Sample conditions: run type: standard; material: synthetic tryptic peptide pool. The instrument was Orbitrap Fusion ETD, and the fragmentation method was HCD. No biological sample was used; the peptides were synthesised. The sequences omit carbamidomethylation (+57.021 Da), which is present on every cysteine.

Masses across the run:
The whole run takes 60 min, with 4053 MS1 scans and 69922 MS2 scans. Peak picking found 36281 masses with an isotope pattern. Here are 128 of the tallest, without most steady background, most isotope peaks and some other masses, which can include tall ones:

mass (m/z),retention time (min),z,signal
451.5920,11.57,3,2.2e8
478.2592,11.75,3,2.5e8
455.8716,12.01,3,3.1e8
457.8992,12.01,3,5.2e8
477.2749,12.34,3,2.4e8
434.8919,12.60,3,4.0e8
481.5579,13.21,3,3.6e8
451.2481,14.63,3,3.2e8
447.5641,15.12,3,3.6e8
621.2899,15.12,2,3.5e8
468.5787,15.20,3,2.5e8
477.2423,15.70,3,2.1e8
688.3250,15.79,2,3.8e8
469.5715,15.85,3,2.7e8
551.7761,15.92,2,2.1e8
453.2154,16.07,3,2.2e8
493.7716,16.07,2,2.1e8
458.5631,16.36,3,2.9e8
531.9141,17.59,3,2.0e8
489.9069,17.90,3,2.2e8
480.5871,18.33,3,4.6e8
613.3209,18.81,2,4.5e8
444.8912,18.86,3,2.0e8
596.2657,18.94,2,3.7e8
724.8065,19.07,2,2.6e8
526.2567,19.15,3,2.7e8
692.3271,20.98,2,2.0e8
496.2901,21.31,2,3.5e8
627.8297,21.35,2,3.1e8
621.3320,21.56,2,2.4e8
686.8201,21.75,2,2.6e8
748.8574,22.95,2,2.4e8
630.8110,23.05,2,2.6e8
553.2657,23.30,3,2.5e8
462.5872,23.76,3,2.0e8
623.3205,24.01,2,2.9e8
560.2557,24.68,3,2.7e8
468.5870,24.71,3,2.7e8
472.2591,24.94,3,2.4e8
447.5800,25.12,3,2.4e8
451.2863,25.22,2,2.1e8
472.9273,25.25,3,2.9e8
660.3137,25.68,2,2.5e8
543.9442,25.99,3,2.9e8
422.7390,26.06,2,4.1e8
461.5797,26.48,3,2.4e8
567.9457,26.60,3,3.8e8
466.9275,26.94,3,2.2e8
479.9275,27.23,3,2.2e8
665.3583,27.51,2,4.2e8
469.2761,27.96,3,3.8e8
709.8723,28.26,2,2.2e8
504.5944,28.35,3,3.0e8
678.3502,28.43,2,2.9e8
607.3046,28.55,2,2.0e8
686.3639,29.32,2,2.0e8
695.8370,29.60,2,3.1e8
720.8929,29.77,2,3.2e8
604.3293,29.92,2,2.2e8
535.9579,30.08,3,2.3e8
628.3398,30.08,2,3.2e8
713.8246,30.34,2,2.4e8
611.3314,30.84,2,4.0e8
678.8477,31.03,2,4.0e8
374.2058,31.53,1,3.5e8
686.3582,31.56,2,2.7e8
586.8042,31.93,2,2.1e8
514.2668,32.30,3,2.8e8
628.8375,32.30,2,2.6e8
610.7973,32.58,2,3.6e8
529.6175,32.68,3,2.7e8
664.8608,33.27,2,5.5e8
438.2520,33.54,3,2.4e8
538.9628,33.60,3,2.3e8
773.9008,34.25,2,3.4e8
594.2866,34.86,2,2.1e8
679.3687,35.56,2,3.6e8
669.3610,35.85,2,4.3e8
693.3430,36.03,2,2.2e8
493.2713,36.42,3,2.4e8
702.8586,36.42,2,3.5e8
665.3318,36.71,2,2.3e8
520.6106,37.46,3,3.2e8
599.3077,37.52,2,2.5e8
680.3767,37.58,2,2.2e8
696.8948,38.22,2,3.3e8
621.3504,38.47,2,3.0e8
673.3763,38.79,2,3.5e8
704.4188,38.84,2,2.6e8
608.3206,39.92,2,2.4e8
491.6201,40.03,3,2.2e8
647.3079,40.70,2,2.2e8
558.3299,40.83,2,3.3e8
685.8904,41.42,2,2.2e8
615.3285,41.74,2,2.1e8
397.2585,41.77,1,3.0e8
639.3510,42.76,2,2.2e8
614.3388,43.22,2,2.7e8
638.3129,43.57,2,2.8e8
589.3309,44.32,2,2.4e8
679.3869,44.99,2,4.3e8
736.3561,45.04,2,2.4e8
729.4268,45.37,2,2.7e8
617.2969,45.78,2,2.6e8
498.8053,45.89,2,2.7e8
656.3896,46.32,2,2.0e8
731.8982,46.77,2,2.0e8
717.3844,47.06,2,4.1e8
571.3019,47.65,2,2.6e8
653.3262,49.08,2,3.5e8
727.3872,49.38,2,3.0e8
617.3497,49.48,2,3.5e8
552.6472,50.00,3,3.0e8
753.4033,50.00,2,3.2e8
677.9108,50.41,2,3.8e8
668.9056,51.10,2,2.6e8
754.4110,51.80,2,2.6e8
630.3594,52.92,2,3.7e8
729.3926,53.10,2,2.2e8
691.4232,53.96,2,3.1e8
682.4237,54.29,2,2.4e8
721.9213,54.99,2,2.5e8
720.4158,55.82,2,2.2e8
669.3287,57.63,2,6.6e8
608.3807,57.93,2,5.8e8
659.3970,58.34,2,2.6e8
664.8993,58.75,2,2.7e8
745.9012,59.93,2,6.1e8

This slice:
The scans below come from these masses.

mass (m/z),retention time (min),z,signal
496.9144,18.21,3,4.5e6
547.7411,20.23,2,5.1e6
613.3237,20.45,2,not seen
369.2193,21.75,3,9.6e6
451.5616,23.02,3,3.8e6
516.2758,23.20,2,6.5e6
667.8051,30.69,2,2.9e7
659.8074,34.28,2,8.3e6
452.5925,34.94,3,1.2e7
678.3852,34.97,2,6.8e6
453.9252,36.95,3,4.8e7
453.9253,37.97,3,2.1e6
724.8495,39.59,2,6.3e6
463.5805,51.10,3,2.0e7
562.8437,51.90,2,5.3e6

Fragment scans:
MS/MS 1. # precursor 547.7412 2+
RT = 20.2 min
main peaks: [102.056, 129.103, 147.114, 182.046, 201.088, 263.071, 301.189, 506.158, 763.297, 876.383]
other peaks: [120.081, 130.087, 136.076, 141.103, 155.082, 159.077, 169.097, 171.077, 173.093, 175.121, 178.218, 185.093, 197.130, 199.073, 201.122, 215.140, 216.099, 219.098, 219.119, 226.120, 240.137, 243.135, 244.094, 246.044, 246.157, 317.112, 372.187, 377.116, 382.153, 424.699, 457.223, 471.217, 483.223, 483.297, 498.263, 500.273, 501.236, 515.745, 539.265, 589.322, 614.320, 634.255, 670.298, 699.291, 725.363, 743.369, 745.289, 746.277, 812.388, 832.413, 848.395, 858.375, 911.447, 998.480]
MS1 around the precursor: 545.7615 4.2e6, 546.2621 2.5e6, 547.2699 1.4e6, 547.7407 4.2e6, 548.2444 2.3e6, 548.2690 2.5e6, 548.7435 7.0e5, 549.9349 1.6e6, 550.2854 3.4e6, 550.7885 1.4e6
Interpreted peaks:
- 219.098: y2 +EA
- 589.322: y5 +KEL
- 832.413: y7 +NE
- 263.071: b2 +DM[Oxidation]
- 377.116: b3 +N
- 506.158: b4 +E
- 634.255: b5 +K
- 763.297: b6 +E
- 382.153: b6 2+
- 876.383: b7 +L
- 201.088: y2-H2O
- 199.073: b2-CH4SO
- 699.291: b6-CH4SO
- 745.289: b6-H2O
- 746.277: b6-NH3
- 812.388: b7-CH4SO
- 858.375: b7-H2O
- 848.395: a7
- 515.745: prec-CH4SO 2+
- 372.187: NEK internal
- 500.273: EKEL internal
- 501.236: NEKE internal
- 102.056: Imm-E
Peptide call: DM[Oxidation]NEKELEA - 99%

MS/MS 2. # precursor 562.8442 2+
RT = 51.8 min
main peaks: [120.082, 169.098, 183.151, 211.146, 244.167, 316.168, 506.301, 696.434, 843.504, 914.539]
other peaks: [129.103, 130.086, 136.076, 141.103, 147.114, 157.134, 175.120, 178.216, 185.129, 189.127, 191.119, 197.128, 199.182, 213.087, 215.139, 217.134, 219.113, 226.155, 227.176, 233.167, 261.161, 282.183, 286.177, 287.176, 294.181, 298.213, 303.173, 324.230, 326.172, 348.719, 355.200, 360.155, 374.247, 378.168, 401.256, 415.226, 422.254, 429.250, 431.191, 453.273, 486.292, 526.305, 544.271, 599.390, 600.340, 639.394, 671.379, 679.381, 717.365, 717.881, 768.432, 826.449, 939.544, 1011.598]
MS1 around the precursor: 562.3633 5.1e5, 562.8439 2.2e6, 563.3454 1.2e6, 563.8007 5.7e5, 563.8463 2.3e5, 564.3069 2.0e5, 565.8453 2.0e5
Interpreted peaks:
- 147.114: y1 +K
- 244.167: y2 +P
- 486.292: y4 +LE
- 696.434: y6 +PL
- 348.719: y6 2+
- 843.504: y7 +F
- 422.254: y7 2+
- 914.539: y8 +A
- 1011.598: y9 +P
- 506.301: y9 2+
- 211.146: b2 +LP
- 282.183: b3 +A
- 429.250: b4 +F
- 526.305: b5 +P
- 639.394: b6 +L
- 129.103: y1-H2O
- 130.086: y1-NH3
- 226.155: y2-H2O
- 355.200: y3-H2O
- 183.151: a2
- 401.256: a4
- 141.103: PA-CO internal
- 169.098: PA internal
- 191.119: AF-CO internal
- 199.182: LL-CO internal
- 219.113: AF internal
- 227.176: LL internal
- 316.168: PAF internal
- 324.230: PLL internal
- 453.273: PLLE internal
- 120.082: Imm-F
Peptide call: LPAFPLLEPK - 99%

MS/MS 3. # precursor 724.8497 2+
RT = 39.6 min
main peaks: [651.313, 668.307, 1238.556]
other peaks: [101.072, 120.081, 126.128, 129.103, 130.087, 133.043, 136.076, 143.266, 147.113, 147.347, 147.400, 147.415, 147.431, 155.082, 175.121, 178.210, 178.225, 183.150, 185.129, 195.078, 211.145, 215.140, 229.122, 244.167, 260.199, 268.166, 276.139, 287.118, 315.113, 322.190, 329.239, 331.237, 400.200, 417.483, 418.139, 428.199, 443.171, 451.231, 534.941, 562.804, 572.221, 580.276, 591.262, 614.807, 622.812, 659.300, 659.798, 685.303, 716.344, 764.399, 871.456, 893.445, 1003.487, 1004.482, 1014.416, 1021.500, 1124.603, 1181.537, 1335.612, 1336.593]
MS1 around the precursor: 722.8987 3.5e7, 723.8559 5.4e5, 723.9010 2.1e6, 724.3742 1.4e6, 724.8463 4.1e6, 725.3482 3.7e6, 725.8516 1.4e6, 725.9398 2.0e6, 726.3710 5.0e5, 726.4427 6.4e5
Interpreted peaks:
- 175.121: y1 +R
- 322.190: y2 +F
- 451.231: y3 +E
- 580.276: y4 +E
- 651.313: y5 +A
- 764.399: y6 +I
- 893.445: y7 +E
- 1021.500: y8 +Q
- 1181.537: y9 +C
- 1238.556: y10 +G
- 1335.612: y11 +P
- 668.307: y11 2+
- 211.145: b2 +LP
- 268.166: b3 +G
- 428.199: b4 +C
- 685.303: b6 +QE
- 1003.487: y8-H2O
- 1004.482: y8-NH3
- 659.300: y11-H2O 2+
- 659.798: y11-NH3 2+
- 183.150: a2
- 400.200: a4
- 716.344: prec-NH3 2+
- 155.082: PG internal
- 185.129: IA internal
- 315.113: PGC internal
- 418.139: CQE internal
- 443.171: PGCQ internal
- 572.221: PGCQE internal
- 101.072: Imm-Q
- 120.081: Imm-F
- 133.043: Imm-C(cam)
- 1336.593: y11 isotope
Peptide call: LPGCQEIAEEFR - 99%

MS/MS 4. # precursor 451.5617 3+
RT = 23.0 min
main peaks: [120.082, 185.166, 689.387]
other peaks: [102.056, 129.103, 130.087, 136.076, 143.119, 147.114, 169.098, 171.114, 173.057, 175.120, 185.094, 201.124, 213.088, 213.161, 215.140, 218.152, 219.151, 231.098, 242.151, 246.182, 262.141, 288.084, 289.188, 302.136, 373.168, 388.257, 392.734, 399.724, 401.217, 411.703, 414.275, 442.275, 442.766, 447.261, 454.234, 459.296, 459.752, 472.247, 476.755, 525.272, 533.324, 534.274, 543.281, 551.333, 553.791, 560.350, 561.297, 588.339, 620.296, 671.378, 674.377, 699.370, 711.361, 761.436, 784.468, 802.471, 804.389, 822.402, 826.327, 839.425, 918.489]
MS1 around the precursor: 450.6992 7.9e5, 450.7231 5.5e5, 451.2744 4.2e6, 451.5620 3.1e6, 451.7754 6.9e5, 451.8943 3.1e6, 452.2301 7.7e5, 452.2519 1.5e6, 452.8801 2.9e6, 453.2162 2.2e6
Interpreted peaks:
- 147.114: y1 +K
- 246.182: y2 +V
- 414.275: y4 +PA
- 551.333: y5 +H
- 711.361: y6 +C
- 839.425: y7 +Q
- 476.755: y8 2+ +L
- 173.057: b2 +GD
- 288.084: b3 +D
- 129.103: y1-H2O
- 130.087: y1-NH3
- 822.402: y7-NH3
- 411.703: y7-NH3 2+
Peptide call: GDDLLQCHPAVK - 99%

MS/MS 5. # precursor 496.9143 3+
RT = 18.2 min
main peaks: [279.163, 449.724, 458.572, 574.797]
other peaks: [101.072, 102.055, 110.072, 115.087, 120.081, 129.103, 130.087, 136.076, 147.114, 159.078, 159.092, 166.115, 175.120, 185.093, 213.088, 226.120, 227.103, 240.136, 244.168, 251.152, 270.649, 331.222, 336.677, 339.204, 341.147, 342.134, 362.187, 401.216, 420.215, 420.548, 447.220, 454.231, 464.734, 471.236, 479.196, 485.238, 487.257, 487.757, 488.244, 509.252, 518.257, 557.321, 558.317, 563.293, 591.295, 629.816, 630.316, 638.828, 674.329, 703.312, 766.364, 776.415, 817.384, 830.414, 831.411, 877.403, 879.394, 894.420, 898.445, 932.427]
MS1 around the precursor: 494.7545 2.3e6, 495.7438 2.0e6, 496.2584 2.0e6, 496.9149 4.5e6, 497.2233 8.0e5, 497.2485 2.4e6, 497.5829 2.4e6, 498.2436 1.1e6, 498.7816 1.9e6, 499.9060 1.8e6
Interpreted peaks:
- 175.120: y1 +R
- 331.222: y2 +R
- 166.115: y2 2+
- 557.321: y4 +PE
- 279.163: y4 2+
- 336.677: y5 2+ +D
- 898.445: y7 +PE
- 449.724: y7 2+
- 518.257: y8 2+ +H
- 574.797: y9 2+ +L
- 638.828: y10 2+ +Q
- 458.572: y11 3+ +P
- 213.088: b2 +DP
- 341.147: b3 +Q
- 454.231: b4 +L
- 591.295: b5 +H
- 817.384: b7 +PE
- 270.649: y4-NH3 2+
- 509.252: y8-H2O 2+
- 629.816: y10-H2O 2+
- 630.316: y10-NH3 2+
- 185.093: a2
- 563.293: a5
- 226.120: PQ internal
- 227.103: PE internal
- 251.152: LH internal
- 339.204: PQL internal
- 342.134: PED internal
- 479.196: HPED internal
- 101.072: Imm-Q
- 102.055: Imm-E
- 110.072: Imm-H
- 558.317: y4 isotope
Peptide call: DPQLHPEDPERR - 99%

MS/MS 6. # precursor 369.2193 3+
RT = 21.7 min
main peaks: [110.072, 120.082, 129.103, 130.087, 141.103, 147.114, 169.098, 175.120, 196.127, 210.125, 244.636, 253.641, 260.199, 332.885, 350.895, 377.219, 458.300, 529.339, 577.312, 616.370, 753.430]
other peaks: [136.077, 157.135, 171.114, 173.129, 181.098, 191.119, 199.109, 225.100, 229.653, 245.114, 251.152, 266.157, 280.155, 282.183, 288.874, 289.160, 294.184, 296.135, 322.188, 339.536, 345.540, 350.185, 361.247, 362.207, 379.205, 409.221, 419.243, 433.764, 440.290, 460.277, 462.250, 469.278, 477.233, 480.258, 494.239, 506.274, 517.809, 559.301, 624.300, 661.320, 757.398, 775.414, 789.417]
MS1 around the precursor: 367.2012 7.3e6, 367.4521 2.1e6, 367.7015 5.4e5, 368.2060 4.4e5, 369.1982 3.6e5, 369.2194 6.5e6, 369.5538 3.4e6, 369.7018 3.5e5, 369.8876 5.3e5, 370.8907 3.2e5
Interpreted peaks:
- 147.114: y1 +K
- 260.199: y2 +I
- 361.247: y3 +T
- 458.300: y4 +P
- 229.653: y4 2+
- 529.339: y5 +A
- 616.370: y6 +S
- 753.430: y7 +H
- 377.219: y7 2+
- 433.764: y8 2+ +I
- 469.278: y9 2+ +A
- 517.809: y10 2+ +P
- 345.540: y10 3+
- 169.098: b2 +AP
- 577.312: b6
- 289.160: b6 2+
- 129.103: y1-H2O
- 130.087: y1-NH3
- 440.290: y4-H2O
- 460.277: y9-H2O 2+
- 559.301: b6-H2O
- 280.155: b6-H2O 2+
- 141.103: a2
- 171.114: PT-CO internal
- 181.098: PT-H2O internal
- 199.109: PT internal
- 225.100: HS internal
- 251.152: IH internal
- 282.183: PAI internal
- 296.135: HSA internal
- 322.188: AIH internal
- 409.221: AIHS internal
- 419.243: PAIH internal
- 506.274: PAIHS internal
- 110.072: Imm-H
Peptide call: APAIHSAPTIK - 99%

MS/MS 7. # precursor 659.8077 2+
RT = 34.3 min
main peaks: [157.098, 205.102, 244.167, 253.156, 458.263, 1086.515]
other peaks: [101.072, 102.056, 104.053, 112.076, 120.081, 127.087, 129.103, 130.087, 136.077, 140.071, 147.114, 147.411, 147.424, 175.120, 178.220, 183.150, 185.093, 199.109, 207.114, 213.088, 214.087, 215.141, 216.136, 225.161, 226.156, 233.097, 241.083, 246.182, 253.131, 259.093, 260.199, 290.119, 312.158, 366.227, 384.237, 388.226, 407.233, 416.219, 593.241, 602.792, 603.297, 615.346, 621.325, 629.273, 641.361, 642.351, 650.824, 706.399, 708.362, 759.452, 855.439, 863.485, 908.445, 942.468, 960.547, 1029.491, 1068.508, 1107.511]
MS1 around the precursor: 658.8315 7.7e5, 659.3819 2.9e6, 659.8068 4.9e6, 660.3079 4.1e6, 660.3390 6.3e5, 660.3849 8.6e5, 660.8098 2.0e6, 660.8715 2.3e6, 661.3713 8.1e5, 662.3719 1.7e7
Interpreted peaks:
- 147.114: y1 +K
- 246.182: y2 +V
- 458.263: y4 +PD
- 621.325: y5 +Y
- 708.362: y6 +S
- 855.439: y7 +F
- 942.468: y8 +S
- 1029.491: y9 +S
- 1086.515: y10 +G
- 233.097: b2 +TM
- 290.119: b3 +G
- 129.103: y1-H2O
- 130.087: y1-NH3
- 1068.508: y10-H2O
- 593.241: b6-H2O
- 205.102: a2
- 185.093: PD-CO internal
- 213.088: PD internal
- 312.158: PDV internal
- 104.053: Imm-M
- 120.081: Imm-F
- 136.077: Imm-Y
Peptide call: TMGSSFSYPDVK - 99%

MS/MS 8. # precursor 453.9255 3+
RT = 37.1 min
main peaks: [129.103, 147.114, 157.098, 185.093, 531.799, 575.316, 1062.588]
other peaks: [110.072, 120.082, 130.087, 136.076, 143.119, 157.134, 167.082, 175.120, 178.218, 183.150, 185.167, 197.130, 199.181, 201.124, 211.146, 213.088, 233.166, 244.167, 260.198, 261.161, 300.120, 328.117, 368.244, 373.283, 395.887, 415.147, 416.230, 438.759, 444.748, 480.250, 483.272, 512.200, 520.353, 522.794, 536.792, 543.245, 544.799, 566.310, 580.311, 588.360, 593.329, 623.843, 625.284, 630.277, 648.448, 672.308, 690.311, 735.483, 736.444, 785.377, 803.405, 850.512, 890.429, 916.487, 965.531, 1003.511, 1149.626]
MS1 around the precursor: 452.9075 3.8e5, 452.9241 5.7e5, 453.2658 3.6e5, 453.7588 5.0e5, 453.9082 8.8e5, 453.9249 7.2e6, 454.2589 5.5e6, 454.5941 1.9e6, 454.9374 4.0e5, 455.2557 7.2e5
Interpreted peaks:
- 147.114: y1 +K
- 260.198: y2 +L
- 373.283: y3 +L
- 520.353: y4 +F
- 648.448: y5 +K
- 735.483: y6 +S
- 368.244: y6 2+
- 850.512: y7 +D
- 965.531: y8 +D
- 483.272: y8 2+
- 1062.588: y9 +P
- 531.799: y9 2+
- 1149.626: y10 +S
- 575.316: y10 2+
- 623.843: y11 2+ +P
- 416.230: y11 3+
- 211.146: b2 +IP
- 625.284: b6
- 129.103: y1-H2O
- 130.087: y1-NH3
- 522.794: y9-H2O 2+
- 566.310: y10-H2O 2+
- 183.150: a2
- 157.098: PS-CO internal
- 167.082: PS-H2O internal
- 185.093: PS internal
- 213.088: PD internal
- 233.166: FL-CO internal
- 261.161: FL internal
- 300.120: SPD internal
- 328.117: PDD internal
- 415.147: SPDD internal
- 512.200: PSPDD internal
- 543.245: PDDSK internal
- 690.311: PDDSKF internal
- 120.082: Imm-F
Peptide call: IPSPDDSKFLLK - 99%

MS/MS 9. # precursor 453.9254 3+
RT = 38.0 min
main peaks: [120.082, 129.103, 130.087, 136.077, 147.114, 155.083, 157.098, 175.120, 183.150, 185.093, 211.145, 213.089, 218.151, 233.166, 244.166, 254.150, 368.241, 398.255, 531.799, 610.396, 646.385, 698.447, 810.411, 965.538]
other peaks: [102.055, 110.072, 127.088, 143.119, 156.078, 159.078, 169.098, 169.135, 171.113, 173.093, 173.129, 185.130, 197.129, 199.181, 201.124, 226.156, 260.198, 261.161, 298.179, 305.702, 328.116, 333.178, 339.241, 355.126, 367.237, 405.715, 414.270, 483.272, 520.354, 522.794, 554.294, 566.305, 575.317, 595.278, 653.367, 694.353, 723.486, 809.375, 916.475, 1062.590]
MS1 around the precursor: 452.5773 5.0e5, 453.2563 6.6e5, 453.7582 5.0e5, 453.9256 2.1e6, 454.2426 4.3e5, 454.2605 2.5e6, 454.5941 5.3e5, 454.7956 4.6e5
The same precursor as scan 8. Shared peaks include that scan's y2, y4, y6 2+, y8, y8 2+, y9, y9 2+ and y10 2+.
Interpreted peaks:
- 147.114: y1 +K
- 260.198: y2 +L
- 520.354: y4 +FL
- 368.241: y6 2+ +SK
- 965.538: y8 +DD
- 483.272: y8 2+
- 1062.590: y9 +P
- 531.799: y9 2+
- 575.317: y10 2+ +S
- 211.145: b2 +IP
- 298.179: b3 +S
- 129.103: y1-H2O
- 130.087: y1-NH3
- 522.794: y9-H2O 2+
- 566.305: y10-H2O 2+
- 183.150: a2
- 328.116: PDD internal
- 120.082: Imm-F
Peptide call: IPSPDDSKFLLK - 99%

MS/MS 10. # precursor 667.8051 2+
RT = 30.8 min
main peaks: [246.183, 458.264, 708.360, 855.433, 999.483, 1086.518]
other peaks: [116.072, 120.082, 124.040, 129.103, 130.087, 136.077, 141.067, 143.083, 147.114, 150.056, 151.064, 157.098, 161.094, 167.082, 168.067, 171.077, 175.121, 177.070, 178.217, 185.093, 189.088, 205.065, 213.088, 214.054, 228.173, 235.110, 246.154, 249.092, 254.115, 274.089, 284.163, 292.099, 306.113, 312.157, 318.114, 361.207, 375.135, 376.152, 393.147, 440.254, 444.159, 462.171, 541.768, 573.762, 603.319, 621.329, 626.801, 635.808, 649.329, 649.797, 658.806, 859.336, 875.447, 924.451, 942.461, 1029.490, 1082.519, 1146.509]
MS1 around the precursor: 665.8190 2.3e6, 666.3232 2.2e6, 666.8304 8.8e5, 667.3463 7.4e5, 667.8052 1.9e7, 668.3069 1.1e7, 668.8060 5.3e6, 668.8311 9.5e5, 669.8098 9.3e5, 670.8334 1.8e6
Relative to scan 7, this peptide measures about 15.99 Da heavier. Shared peaks include scan 7's y2, y4, y5, y6, y7, y8, y9 and y10. Moved by the same mass: that scan's b2 to 249.092, b3 to 306.113.
Interpreted peaks:
- 147.114: y1 +K
- 246.183: y2 +V
- 361.207: y3 +D
- 458.264: y4 +P
- 621.329: y5 +Y
- 708.360: y6 +S
- 855.433: y7 +F
- 942.461: y8 +S
- 1029.490: y9 +S
- 1086.518: y10 +G
- 249.092: b2 +TM[Oxidation]
- 306.113: b3 +G
- 393.147: b4 +S
- 129.103: y1-H2O
- 130.087: y1-NH3
- 228.173: y2-H2O
- 440.254: y4-H2O
- 603.319: y5-H2O
- 924.451: y8-H2O
- 185.093: b2-CH4SO
- 375.135: b4-H2O
- 462.171: b5-H2O
- 859.336: b8-H2O
- 635.808: prec-CH4SO 2+
- 658.806: prec-H2O 2+
- 177.070: M[Oxidation]G-CO internal
- 205.065: M[Oxidation]G internal
- 213.088: PD internal
- 235.110: SF internal
- 274.089: M[Oxidation]GS-H2O internal
- 292.099: M[Oxidation]GS internal
- 312.157: PDV internal
- 376.152: YPD internal
- 120.082: Imm-F
- 136.077: Imm-Y
Peptide call: TM[Oxidation]GSSFSYPDVK - 99%

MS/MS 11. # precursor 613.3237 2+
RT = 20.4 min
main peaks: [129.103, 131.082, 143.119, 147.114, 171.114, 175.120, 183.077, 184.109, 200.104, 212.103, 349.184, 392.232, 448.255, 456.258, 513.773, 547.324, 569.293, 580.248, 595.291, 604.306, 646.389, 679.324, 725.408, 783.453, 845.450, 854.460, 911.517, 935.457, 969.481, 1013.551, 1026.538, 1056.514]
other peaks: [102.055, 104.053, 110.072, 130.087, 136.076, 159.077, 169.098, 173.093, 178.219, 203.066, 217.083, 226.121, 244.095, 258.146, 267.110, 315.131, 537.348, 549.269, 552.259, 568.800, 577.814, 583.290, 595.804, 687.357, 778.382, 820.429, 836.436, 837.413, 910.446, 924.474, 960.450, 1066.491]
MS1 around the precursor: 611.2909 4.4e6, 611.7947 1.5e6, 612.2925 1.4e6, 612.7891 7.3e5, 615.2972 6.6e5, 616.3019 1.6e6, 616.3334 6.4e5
Interpreted peaks:
- 175.120: y1 +R
- 349.184: y3 +SS
- 448.255: y4 +V
- 547.324: y5 +V
- 646.389: y6 +V
- 783.453: y7 +H
- 392.232: y7 2+
- 911.517: y9 +GA
- 456.258: y9 2+
- 1026.538: y10 +D
- 513.773: y10 2+
- 200.104: b2 +AQ
- 315.131: b3 +D
- 580.248: b6 +GAH
- 679.324: b7 +V
- 778.382: b8 +V
- 568.800: y11-H2O 2+
- 569.293: y11-NH3 2+
- 183.077: b2-NH3
- 552.259: a6
- 604.306: prec-H2O 2+
- 244.095: QD internal
- 110.072: Imm-H
Peptide call: AQDGAHVVVSSR - 99%

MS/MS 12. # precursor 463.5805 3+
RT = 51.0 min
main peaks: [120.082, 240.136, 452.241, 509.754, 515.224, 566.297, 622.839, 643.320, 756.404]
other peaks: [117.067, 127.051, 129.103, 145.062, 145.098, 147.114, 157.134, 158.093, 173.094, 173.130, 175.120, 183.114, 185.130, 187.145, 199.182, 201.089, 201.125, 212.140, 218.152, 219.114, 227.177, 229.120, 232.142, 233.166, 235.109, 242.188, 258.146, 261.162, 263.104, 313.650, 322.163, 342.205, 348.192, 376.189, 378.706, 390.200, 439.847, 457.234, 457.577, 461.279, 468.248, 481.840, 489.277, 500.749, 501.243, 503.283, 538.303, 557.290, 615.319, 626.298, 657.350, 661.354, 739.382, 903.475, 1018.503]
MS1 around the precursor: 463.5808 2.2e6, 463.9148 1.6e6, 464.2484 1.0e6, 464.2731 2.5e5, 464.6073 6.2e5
Interpreted peaks:
- 175.120: y1 +R
- 232.142: y2 +G
- 515.224: y5 +D[Dehydrated]GE
- 643.320: y6 +K
- 322.163: y6 2+
- 756.404: y7 +L
- 378.706: y7 2+
- 903.475: y8 +F
- 452.241: y8 2+
- 1018.503: y9 +D
- 509.754: y9 2+
- 566.297: y10 2+ +L
- 622.839: y11 2+ +L
- 145.062: b2 +GS
- 258.146: b3 +L
- 158.093: y1-NH3
- 626.298: y6-NH3
- 313.650: y6-NH3 2+
- 739.382: y7-NH3
- 500.749: y9-H2O 2+
- 501.243: y9-NH3 2+
- 557.290: y10-H2O 2+
- 657.350: y12-H2O 2+
- 127.051: b2-H2O
- 240.136: b3-H2O
- 468.248: b5-H2O
- 615.319: b6-H2O
- 117.067: a2
- 457.577: prec-H2O 3+
- 173.130: SL-CO internal
- 183.114: SL-H2O internal
- 199.182: LL-CO internal
- 201.125: SL internal
- 227.177: LL internal
- 229.120: LD internal
- 233.166: FL-CO internal
- 235.109: DF-CO internal
- 242.188: LK internal
- 261.162: FL internal
- 263.104: DF internal
- 342.205: LLD internal
- 376.189: LDF internal
- 489.277: LLDF internal
- 120.082: Imm-F
Peptide call: GSLLDFLKD[Dehydrated]GEGR - 60%; GSLLDFLKDGE[Dehydrated]GR - 30%
The fragments leave the site open.

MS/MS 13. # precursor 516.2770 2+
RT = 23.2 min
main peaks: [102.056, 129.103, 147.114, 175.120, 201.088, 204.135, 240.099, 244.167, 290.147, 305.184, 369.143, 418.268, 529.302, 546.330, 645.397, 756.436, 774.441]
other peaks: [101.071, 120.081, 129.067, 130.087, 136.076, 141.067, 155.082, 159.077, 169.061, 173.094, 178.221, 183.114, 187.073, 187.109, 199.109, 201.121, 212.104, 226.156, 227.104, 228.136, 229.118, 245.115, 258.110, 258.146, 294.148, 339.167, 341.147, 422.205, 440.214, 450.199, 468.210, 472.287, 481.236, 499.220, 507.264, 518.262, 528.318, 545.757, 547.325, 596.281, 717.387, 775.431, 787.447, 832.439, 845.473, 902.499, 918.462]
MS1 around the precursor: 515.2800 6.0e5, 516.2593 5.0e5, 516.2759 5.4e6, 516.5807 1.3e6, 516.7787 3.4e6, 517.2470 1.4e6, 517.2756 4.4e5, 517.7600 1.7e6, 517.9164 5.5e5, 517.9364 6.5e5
Interpreted peaks:
- 147.114: y1 +K
- 204.135: y2 +G
- 305.184: y3 +T
- 418.268: y4 +L
- 546.330: y5 +Q
- 645.397: y6 +V
- 774.441: y7 +E
- 845.473: y8 +A
- 902.499: y9 +G
- 187.073: b2 +EG
- 258.110: b3 +A
- 129.103: y1-H2O
- 130.087: y1-NH3
- 187.109: y2-NH3
- 528.318: y5-H2O
- 529.302: y5-NH3
- 756.436: y7-H2O
- 169.061: b2-H2O
- 240.099: b3-H2O
- 369.143: b4-H2O
- 468.210: b5-H2O
- 102.056: a1
- 159.077: a2
- 507.264: prec-H2O 2+
- 129.067: GA internal
- 173.094: AE-CO internal
- 201.088: AE internal
- 201.121: EV-CO internal
- 228.136: VQ internal
- 229.118: EV internal
- 101.071: Imm-Q
- 547.325: y5 isotope
Peptide call: EGAEVQLTGK - 99%

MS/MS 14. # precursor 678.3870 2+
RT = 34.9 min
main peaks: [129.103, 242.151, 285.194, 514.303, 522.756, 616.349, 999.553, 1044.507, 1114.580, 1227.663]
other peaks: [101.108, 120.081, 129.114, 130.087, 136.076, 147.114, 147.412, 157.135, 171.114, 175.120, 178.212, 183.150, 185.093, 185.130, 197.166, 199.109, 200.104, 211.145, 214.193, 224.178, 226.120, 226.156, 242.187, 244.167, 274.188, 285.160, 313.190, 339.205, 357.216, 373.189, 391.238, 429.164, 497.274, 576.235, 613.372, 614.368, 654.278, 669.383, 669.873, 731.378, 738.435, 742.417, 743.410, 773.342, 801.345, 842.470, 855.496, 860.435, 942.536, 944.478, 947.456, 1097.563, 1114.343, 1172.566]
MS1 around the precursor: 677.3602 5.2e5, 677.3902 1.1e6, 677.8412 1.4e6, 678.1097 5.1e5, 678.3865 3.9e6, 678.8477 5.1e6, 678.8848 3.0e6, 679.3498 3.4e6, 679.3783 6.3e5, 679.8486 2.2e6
Interpreted peaks:
- 175.120: y1 +R
- 514.303: y4 +PLE
- 613.372: y5 +V
- 742.417: y6 +E
- 855.496: y7 +L
- 942.536: y8 +S
- 999.553: y9 +G
- 1114.580: y10 +D
- 1227.663: y11 +I
- 242.187: b2 +KI
- 357.216: b3 +D
- 842.470: b8
- 497.274: y4-NH3
- 1097.563: y10-NH3
- 224.178: b2-H2O
- 339.205: b3-H2O
- 101.108: a1
- 214.193: a2
- 669.383: prec-H2O 2+
- 669.873: prec-NH3 2+
- 129.114: Imm-R
- 614.368: y5 isotope
- 743.410: y6 isotope
Peptide call: KIDGSLEVPLER - 99%

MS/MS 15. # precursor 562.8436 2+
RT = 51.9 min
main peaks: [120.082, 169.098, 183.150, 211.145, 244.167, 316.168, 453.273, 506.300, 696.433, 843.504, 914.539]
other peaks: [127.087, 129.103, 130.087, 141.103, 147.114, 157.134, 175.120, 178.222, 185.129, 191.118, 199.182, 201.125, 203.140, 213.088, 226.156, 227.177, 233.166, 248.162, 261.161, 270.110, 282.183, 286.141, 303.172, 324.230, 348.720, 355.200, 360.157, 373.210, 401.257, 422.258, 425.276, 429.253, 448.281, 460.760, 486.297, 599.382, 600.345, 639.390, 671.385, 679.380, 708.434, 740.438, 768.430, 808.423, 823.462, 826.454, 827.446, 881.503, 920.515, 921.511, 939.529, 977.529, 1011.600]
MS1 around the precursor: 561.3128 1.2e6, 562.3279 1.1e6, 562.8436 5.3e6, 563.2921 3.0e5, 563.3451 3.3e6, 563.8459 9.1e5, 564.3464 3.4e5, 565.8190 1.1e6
The same precursor as scan 2 and at about the same time. Shared peaks include scan 2's y4, y6, y6 2+, y7, y7 2+, y8, y9 and y9 2+.
Interpreted peaks:
- 147.114: y1 +K
- 244.167: y2 +P
- 373.210: y3 +E
- 486.297: y4 +L
- 599.382: y5 +L
- 696.433: y6 +P
- 348.720: y6 2+
- 843.504: y7 +F
- 422.258: y7 2+
- 914.539: y8 +A
- 1011.600: y9 +P
- 506.300: y9 2+
- 211.145: b2 +LP
- 282.183: b3 +A
- 429.253: b4 +F
- 639.390: b6 +PL
- 129.103: y1-H2O
- 130.087: y1-NH3
- 226.156: y2-H2O
- 355.200: y3-H2O
- 183.150: a2
- 401.257: a4
- 141.103: PA-CO internal
- 169.098: PA internal
- 199.182: LL-CO internal
- 227.177: LL internal
- 316.168: PAF internal
- 324.230: PLL internal
- 453.273: PLLE internal
- 120.082: Imm-F
Peptide call: LPAFPLLEPK - 99%

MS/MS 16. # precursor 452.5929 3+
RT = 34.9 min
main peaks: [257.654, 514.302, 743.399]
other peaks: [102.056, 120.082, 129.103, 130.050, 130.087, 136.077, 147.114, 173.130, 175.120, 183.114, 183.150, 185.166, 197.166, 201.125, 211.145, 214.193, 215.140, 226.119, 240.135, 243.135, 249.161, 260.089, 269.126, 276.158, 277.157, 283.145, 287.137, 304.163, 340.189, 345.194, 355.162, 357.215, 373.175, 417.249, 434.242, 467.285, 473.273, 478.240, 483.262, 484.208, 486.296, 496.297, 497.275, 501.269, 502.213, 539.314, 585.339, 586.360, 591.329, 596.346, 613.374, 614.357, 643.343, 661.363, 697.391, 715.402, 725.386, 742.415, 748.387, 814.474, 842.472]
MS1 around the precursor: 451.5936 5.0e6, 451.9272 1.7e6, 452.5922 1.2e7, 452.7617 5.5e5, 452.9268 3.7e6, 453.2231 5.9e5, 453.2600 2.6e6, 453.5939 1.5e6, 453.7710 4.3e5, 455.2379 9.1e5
The same neutral mass as scan 14, in a different charge state and at about the same time. Recurring here: scan 14's b3, b8, y1, y4, y5 and y6.
Interpreted peaks:
- 175.120: y1 +R
- 304.163: y2 +E
- 417.249: y3 +L
- 514.302: y4 +P
- 257.654: y4 2+
- 613.374: y5 +V
- 742.415: y6 +E
- 357.215: b3 +KID
- 501.269: b5 +GS
- 614.357: b6 +L
- 743.399: b7 +E
- 842.472: b8 +V
- 591.329: b11 2+ +PLE
- 287.137: y2-NH3
- 496.297: y4-H2O
- 497.275: y4-NH3
- 340.189: b3-NH3
- 483.262: b5-H2O
- 596.346: b6-H2O
- 725.386: b7-H2O
- 214.193: a2
- 473.273: a5
- 586.360: a6
- 715.402: a7
- 814.474: a8
- 173.130: SL-CO internal
- 183.114: SL-H2O internal
- 183.150: PL-CO internal
- 201.125: SL internal
- 211.145: PL internal
- 215.140: LE-CO internal
- 243.135: LE internal
- 260.089: DGS internal
- 373.175: IDGS internal
- 102.056: Imm-E
Peptide call: KIDGSLEVPLER - 99%

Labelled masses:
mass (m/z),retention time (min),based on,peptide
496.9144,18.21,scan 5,DPQLHPEDPERR
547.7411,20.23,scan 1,DM[Oxidation]NEKELEA
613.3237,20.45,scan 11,AQDGAHVVVSSR
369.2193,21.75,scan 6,APAIHSAPTIK
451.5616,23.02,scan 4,GDDLLQCHPAVK
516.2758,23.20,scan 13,EGAEVQLTGK
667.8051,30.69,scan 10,TM[Oxidation]GSSFSYPDVK
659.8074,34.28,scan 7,TMGSSFSYPDVK
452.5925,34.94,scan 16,KIDGSLEVPLER
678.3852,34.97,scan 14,KIDGSLEVPLER
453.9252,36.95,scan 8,IPSPDDSKFLLK
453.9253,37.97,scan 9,IPSPDDSKFLLK
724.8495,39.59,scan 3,LPGCQEIAEEFR
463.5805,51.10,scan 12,GSLLDFLKD[Dehydrated]GEGR (site uncertain)
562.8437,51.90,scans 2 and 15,LPAFPLLEPK